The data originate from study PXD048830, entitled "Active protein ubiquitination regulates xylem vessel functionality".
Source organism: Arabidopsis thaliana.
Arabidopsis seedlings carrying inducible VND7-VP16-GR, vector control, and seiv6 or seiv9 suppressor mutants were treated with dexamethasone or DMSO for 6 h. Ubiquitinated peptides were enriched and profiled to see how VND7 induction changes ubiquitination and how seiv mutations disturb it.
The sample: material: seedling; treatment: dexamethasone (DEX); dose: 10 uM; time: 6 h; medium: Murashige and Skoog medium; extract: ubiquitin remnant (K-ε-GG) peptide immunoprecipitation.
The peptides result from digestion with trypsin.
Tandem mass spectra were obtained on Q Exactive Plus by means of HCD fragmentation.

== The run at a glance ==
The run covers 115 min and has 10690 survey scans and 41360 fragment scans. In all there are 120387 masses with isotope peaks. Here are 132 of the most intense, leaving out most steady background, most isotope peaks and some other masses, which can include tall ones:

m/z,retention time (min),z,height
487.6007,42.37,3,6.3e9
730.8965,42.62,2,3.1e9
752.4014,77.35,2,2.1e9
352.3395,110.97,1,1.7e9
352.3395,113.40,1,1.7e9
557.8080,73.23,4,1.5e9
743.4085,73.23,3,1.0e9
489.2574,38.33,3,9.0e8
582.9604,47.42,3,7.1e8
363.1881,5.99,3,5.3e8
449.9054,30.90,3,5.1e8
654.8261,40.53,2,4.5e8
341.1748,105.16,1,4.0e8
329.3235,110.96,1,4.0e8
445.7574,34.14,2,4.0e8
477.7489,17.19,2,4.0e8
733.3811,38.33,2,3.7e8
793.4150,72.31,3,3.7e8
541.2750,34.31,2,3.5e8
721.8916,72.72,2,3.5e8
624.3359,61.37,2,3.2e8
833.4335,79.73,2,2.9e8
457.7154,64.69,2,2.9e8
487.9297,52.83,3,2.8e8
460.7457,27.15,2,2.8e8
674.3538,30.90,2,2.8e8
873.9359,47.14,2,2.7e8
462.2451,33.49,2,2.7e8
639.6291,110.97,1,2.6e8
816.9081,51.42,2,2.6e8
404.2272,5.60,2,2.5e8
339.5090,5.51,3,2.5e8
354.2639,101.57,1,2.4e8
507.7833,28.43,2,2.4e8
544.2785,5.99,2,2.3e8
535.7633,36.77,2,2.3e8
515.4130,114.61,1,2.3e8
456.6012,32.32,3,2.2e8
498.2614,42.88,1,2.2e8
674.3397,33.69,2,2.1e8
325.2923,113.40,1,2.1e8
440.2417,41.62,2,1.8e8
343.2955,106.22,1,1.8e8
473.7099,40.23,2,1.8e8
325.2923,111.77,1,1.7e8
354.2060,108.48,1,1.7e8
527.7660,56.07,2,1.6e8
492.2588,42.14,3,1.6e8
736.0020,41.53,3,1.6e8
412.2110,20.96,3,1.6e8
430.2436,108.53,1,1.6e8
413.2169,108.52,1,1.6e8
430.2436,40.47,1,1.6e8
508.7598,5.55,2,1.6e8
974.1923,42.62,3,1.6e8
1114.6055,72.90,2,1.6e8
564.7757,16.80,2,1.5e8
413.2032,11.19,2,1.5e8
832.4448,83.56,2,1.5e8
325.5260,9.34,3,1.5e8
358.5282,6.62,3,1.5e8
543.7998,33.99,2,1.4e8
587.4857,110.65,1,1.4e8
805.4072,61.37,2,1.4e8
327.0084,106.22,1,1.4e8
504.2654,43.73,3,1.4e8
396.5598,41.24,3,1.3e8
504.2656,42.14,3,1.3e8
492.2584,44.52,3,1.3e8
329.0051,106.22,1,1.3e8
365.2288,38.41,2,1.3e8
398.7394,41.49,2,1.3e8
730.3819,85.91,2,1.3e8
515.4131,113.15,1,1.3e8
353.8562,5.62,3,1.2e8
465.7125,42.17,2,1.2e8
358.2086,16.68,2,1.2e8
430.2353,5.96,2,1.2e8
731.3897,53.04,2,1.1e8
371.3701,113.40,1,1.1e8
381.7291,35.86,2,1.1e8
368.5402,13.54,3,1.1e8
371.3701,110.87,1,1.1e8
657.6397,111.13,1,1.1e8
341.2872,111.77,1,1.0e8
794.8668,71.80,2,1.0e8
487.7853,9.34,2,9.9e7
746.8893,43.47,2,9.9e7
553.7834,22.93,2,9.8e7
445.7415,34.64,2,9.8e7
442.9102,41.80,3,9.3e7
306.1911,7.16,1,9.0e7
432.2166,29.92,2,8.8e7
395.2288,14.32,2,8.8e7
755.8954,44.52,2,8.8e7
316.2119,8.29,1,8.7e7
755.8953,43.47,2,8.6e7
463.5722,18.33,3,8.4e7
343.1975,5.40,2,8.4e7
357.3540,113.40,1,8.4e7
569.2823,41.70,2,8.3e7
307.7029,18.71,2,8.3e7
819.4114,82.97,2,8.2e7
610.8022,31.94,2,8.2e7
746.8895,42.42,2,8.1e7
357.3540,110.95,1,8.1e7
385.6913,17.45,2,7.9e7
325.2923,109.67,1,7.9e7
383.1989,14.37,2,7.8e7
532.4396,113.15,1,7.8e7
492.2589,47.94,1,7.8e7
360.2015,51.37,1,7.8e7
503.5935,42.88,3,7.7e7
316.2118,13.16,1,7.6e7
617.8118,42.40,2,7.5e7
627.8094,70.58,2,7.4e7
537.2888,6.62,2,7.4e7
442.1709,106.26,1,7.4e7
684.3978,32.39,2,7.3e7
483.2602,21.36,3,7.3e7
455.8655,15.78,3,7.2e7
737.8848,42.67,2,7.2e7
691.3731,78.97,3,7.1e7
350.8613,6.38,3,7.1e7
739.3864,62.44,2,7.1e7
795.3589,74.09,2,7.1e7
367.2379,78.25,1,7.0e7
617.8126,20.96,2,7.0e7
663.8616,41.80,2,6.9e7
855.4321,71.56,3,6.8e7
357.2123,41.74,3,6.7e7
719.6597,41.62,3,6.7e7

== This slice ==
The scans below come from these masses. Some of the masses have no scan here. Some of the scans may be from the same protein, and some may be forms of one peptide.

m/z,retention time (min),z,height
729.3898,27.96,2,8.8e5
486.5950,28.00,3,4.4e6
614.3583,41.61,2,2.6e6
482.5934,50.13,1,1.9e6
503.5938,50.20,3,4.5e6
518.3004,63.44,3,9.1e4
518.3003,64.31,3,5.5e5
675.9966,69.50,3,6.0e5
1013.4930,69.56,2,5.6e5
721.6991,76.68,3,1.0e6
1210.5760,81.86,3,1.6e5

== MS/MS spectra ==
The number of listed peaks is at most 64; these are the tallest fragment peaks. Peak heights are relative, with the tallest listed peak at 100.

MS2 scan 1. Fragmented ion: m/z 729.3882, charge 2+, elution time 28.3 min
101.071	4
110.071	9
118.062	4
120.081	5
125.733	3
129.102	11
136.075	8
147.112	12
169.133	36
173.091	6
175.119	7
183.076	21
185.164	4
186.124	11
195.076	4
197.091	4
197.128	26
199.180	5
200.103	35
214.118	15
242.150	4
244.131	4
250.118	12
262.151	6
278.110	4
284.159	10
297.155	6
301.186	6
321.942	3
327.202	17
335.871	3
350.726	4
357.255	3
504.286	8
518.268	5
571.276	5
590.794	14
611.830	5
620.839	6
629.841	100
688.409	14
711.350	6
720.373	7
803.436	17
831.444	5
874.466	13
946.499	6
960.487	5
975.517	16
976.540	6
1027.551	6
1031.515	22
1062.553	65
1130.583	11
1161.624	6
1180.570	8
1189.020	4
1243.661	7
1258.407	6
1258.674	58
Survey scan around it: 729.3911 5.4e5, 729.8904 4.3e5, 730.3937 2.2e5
Putative peptide: AQPVSTADALK(gg)SR
Match confidence: confident, 99%
Matched peaks:
629.841 → y11++
1062.553 → y9+
1258.674 → y11+
169.133 → int PV-CO
200.103 → b2+
197.128 → int PV
183.076 → b2-NH3+
803.436 → y6+
975.517 → y8+
688.409 → y5+
874.466 → y7+
284.159 → int PVS
504.286 → y3+
175.119 → y1+
262.151 → y2+
620.839 → y11-H2O++
173.091 → int TA
1161.624 → y10+
297.155 → b3+
571.276 → int PVSTAD
101.071 → imm. Q

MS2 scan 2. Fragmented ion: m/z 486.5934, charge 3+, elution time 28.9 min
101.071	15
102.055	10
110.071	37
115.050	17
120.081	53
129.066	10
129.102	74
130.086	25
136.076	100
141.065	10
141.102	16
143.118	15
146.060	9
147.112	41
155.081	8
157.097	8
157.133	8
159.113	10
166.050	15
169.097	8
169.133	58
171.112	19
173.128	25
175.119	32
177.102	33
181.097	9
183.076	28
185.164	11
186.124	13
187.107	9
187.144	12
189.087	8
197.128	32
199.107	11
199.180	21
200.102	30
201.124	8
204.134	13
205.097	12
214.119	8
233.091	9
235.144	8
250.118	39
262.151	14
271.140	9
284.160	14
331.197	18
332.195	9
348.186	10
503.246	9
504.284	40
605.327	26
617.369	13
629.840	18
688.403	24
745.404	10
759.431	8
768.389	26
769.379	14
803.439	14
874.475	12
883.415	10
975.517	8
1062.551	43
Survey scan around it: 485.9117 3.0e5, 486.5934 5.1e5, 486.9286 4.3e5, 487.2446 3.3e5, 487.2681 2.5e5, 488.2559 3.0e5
The same neutral mass as scan 1, in a different charge state. Recurring here: that scan's y2+, y3+, y5+, y6+, y7+, y8+, y9+ and y11++.
Putative peptide: AQPVSTADALK(gg)SR
Match confidence: confident, 99%
Matched peaks:
1062.551 → y9+
504.284 → y3+
175.119 → y1+
200.102 → b2+
183.076 → b2-NH3+
688.403 → y5+
629.840 → y11++
101.071 → imm. Q
262.151 → y2+
803.439 → y6+
284.160 → int PVS
617.369 → y4+
874.475 → y7+
975.517 → y8+

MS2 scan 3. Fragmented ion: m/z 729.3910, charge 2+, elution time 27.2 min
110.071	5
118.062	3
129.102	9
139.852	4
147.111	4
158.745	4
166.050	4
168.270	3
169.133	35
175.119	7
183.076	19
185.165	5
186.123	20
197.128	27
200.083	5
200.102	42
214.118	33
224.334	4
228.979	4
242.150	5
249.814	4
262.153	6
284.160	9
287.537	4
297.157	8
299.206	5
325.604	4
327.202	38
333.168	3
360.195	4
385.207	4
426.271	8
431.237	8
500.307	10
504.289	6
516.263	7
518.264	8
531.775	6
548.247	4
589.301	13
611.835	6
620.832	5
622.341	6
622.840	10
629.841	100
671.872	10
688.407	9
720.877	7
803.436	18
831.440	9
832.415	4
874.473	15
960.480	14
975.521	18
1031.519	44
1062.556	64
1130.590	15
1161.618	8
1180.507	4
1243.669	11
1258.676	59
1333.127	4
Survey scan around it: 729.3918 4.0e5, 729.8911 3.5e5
Same precursor as scan 1. The peaks in common include that scan's y5+, y6+, y7+, y8+, y9+, y10+, y11+ and y11++.
Putative peptide: AQPVSTADALK(gg)SR
Match confidence: confident, 99%
Matched peaks:
629.841 → y11++
1062.556 → y9+
1258.676 → y11+
200.102 → b2+
169.133 → int PV-CO
197.128 → int PV
183.076 → b2-NH3+
803.436 → y6+
975.521 → y8+
874.473 → y7+
284.160 → int PVS
688.407 → y5+
1161.618 → y10+
297.157 → b3+
175.119 → y1+
720.877 → parent-NH3++
531.775 → y9++
504.289 → y3+
262.153 → y2+
620.832 → y11-H2O++
385.207 → int PVST

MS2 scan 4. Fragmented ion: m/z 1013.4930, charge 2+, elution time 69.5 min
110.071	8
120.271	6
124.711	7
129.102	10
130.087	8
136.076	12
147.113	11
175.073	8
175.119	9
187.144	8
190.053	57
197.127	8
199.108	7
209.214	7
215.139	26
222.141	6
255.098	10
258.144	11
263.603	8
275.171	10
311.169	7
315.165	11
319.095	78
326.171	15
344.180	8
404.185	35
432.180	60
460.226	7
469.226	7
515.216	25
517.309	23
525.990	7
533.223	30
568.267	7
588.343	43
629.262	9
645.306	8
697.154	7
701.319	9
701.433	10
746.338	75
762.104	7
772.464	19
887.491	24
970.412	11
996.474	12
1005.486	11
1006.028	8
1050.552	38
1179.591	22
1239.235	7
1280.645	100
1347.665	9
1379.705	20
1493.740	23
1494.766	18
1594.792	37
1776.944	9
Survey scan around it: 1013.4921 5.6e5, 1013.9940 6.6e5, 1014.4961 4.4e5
Putative peptide: (ac)-M(ox)EITNVTEYDAIAK(gg)QK
Match confidence: confident, 99%
Matched peaks:
1280.645 → y10+
319.095 → b2+
746.338 → b6+
432.180 → b3+
190.053 → b1+
588.343 → y4+
1050.552 → y8+
1594.792 → y13+
404.185 → a3+
533.223 → b4+
215.139 → int IT
515.216 → b4-H2O+
887.491 → y7+
517.309 → y3+
1493.740 → y12+
1179.591 → y9+
1379.705 → y11+
772.464 → y6+
326.171 → int EIT-H2O
136.076 → imm. Y
147.113 → y1+
258.144 → y2-NH3+
315.165 → int TNV
129.102 → y1-H2O+
275.171 → y2+
701.433 → y5+
255.098 → b2-CH4SO+
629.262 → b5-H2O+
130.087 → y1-NH3+
187.144 → int IT-CO
344.180 → int EIT
197.127 → int IT-H2O
469.226 → b4-CH4SO+

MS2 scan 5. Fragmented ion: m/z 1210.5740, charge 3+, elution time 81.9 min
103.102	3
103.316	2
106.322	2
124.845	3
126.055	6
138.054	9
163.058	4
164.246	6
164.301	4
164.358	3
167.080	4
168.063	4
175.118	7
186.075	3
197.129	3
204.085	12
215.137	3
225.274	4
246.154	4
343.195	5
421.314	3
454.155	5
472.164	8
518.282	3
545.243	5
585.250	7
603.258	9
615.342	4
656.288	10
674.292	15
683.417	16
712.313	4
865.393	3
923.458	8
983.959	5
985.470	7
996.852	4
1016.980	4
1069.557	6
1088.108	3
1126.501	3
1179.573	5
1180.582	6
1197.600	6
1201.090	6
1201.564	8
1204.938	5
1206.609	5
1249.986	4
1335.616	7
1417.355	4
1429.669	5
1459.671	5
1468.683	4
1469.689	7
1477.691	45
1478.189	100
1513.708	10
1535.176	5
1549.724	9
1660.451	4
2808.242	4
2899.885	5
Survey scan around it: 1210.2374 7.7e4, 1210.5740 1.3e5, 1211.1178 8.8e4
Putative peptide: ESDTGLAPPSQWDLVSDK(gg)Q(deam)MMQEEQPLQVAR with an M+1 precursor
Match confidence: tentative, 55%
Close rivals: ESDTGLAPPSQ(deam)WDLVSDK(gg)QMMQEEQPLQVAR with an M+1 precursor (doubtful, 25%); ESDTGLAPPSQWDLVSDK(gg)QMMQEEQPLQVAR with an M+2 precursor (doubtful, 5%)
A deamidated peptide is hard to tell from a heavier isotope of the unmodified one.
Matched peaks (top candidate):
1478.189 → y24++
683.417 → y6+
674.292 → b7+
656.288 → b7-H2O+
1513.708 → y25++
603.258 → b6+
472.164 → b5-H2O+
1469.689 → y24-NH3++
585.250 → b6-H2O+
175.118 → y1+
1180.582 → y10-NH3+
1197.600 → y10+
1069.557 → y9+
1429.669 → y23++
343.195 → int TGLA
1016.980 → y16++
246.154 → y2+

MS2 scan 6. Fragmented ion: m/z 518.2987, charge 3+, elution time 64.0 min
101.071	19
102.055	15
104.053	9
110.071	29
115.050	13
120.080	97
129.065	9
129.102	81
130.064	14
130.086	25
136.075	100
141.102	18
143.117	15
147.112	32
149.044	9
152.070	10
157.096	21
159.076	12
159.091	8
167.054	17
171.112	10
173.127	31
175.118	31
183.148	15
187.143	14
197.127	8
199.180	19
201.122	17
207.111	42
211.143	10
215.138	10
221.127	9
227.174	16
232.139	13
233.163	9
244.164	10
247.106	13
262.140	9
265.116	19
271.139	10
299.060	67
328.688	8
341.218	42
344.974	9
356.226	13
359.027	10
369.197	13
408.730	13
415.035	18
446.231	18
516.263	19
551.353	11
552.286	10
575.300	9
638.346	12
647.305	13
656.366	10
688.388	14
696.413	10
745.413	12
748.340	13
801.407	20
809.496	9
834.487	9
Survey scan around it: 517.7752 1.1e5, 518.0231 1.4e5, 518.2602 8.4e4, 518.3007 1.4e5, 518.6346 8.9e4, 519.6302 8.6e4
Putative peptide: NK(gg)YQIQIPLPPK
Match confidence: fairly confident, 90%
Matched peaks:
136.075 → imm. Y
129.102 → y1-H2O+
341.218 → y3+
147.112 → y1+
130.086 → y1-NH3+
101.071 → imm. Q
551.353 → y5+
244.164 → y2+
171.112 → y3++

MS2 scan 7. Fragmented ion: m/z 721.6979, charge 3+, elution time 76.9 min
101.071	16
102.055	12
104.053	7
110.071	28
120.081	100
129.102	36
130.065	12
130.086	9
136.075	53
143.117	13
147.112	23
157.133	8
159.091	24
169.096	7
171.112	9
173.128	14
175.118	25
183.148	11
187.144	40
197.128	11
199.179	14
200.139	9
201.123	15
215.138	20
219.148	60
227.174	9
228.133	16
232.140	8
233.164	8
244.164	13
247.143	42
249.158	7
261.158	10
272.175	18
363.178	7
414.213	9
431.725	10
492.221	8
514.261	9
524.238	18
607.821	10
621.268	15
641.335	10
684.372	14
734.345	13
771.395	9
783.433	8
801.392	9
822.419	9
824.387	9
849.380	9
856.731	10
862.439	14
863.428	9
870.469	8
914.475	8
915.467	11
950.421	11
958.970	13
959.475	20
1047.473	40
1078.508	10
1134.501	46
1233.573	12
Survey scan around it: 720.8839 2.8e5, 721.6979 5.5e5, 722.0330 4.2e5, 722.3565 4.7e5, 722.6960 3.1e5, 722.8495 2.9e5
Putative peptide: FVVGLGDK(gg)VSPTDIEEGMR
Match confidence: confident, 99%
Matched peaks:
120.081 → imm. F
219.148 → a2+
1134.501 → y10+
247.143 → b2+
1047.473 → y9+
175.118 → y1+
959.475 → y17++ iso1
524.238 → y9++
228.133 → int GLG
621.268 → y5+
958.970 → y17++
734.345 → y6+
102.055 → imm. E
1233.573 → y11+
950.421 → y8+
849.380 → y7+
514.261 → int GDK(gg)V
824.387 → y14++
492.221 → y4+
363.178 → y3+
104.053 → imm. M

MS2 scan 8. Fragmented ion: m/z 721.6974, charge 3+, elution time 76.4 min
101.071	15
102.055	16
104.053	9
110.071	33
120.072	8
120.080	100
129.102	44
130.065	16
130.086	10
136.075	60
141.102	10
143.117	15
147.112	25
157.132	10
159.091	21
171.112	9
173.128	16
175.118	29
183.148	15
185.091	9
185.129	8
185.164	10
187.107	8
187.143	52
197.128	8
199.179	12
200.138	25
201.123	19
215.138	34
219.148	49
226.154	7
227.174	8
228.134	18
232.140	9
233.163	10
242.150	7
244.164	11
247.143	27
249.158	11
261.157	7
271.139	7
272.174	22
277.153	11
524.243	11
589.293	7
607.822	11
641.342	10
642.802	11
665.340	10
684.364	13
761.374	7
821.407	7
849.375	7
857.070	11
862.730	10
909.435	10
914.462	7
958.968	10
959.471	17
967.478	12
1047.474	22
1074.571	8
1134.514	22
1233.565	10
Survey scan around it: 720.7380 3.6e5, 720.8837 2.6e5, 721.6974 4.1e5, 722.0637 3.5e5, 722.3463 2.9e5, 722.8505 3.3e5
The same precursor as scan 7. Shared peaks include scan 7's b2+, y1+, y7+, y9+, y9++, y10+, y11+ and y17++.
Putative peptide: FVVGLGDK(gg)VSPTDIEEGMR
Match confidence: fairly confident, 90%
Matched peaks:
120.080 → imm. F
219.148 → a2+
175.118 → y1+
247.143 → b2+
1047.474 → y9+
1134.514 → y10+
228.134 → int GLG
959.471 → y17++ iso1
102.055 → imm. E
524.243 → y9++
958.968 → y17++
909.435 → y16++
1233.565 → y11+
104.053 → imm. M
849.375 → y7+

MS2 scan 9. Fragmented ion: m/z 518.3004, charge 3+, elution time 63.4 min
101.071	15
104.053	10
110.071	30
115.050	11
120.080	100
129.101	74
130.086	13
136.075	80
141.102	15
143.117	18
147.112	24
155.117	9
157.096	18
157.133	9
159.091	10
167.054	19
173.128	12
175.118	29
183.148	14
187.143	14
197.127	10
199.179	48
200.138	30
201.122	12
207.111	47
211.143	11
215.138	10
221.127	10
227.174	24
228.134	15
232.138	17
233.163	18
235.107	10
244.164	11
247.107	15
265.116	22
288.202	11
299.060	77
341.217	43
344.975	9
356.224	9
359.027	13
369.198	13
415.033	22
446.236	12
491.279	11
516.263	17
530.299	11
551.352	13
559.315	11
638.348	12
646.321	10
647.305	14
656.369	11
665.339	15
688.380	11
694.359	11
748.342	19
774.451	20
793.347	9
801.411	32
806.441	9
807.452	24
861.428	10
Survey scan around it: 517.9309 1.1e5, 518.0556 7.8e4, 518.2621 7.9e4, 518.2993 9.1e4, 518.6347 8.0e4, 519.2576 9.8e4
Same precursor as scan 6. Recurring here: scan 6's y1+, y2+, y3+ and y5+.
Putative peptide: NK(gg)YQIQIPLPPK
Match confidence: fairly confident, 90%
Matched peaks:
136.075 → imm. Y
129.101 → y1-H2O+
341.217 → y3+
147.112 → y1+
101.071 → imm. Q
551.352 → y5+
130.086 → y1-NH3+
244.164 → y2+

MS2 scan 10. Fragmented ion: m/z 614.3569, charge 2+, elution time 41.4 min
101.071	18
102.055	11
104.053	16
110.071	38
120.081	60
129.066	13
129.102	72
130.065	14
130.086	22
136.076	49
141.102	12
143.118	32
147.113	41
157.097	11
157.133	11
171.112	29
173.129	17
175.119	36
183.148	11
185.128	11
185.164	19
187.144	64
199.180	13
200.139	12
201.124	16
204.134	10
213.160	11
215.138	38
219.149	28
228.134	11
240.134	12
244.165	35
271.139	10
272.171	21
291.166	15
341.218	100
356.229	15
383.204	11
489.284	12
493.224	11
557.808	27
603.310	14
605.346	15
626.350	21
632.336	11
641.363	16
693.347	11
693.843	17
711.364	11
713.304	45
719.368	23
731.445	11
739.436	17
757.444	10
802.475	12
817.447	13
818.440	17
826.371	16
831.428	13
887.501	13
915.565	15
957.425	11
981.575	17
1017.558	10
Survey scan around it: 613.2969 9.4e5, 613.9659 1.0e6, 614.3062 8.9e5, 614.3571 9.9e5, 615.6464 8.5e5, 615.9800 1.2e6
Putative peptide: FVK(gg)LGIDPPK
Match confidence: leaning, 80%
Matched peaks:
341.218 → y3+
129.102 → y1-H2O+
120.081 → imm. F
147.113 → y1+
244.165 → y2+
219.149 → a2+
130.086 → y1-NH3+
626.350 → y6+
739.436 → y7+
981.575 → y8+
605.346 → parent-H2O++
887.501 → b7+
489.284 → b3+

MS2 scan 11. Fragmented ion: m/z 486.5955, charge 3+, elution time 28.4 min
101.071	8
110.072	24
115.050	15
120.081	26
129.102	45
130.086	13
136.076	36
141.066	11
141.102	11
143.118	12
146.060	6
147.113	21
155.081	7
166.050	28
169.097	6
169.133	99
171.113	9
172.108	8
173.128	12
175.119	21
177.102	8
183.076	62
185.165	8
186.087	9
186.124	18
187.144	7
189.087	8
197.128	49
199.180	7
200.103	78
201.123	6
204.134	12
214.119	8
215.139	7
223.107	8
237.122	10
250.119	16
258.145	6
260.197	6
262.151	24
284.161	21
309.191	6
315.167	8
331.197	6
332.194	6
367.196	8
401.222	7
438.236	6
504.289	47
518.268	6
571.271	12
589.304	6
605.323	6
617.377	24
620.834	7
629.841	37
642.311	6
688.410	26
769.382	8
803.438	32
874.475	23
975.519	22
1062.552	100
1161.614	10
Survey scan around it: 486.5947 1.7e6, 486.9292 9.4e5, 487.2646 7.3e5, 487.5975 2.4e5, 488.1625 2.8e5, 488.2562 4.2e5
Same neutral mass as scan 3, in a different charge state. The peaks in common include scan 3's y3+, y5+, y6+, y7+, y8+, y9+, y10+ and y11++.
Putative peptide: AQPVSTADALK(gg)SR
Match confidence: confident, 99%
Matched peaks:
1062.552 → y9+
169.133 → int PV-CO
200.103 → b2+
183.076 → b2-NH3+
197.128 → int PV
504.289 → y3+
629.841 → y11++
803.438 → y6+
688.410 → y5+
617.377 → y4+
262.151 → y2+
874.475 → y7+
975.519 → y8+
284.161 → int PVS
175.119 → y1+
571.271 → int PVSTAD
1161.614 → y10+
189.087 → int ST
101.071 → imm. Q
172.108 → a2+
620.834 → y11-H2O++
309.191 → y4++

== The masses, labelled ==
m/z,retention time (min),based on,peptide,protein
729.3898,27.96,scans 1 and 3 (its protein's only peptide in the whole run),AQPVSTADALK(gg)SR,GRXS17 (rests on one peptide)
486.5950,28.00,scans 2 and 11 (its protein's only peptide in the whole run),AQPVSTADALK(gg)SR,GRXS17 (rests on one peptide)
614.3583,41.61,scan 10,FVK(gg)LGIDPPK (uncertain),"RPT1A, if the peptide is right"
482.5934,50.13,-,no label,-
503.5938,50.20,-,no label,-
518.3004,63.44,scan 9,NK(gg)YQIQIPLPPK,RPT1A
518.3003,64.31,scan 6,NK(gg)YQIQIPLPPK,RPT1A
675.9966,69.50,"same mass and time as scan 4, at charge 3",(ac)-M(ox)EITNVTEYDAIAK(gg)QK,GLO1
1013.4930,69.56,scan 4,(ac)-M(ox)EITNVTEYDAIAK(gg)QK,GLO1
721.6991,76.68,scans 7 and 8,FVVGLGDK(gg)VSPTDIEEGMR,RPT1A
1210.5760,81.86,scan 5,ESDTGLAPPSQWDLVSDK(gg)Q(deam)MMQEEQPLQVAR with an M+1 precursor (uncertain),RPT1A

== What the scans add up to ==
- Scans 5, 6, 7, 8 and 9: 3 peptides of 26S proteasome regulatory subunit 7 homolog A (RPT1A, Q9SSB5). These scans cover residues 60-90, 114-132 and 138-149 of its 426 residues. Scan 10 may belong here too.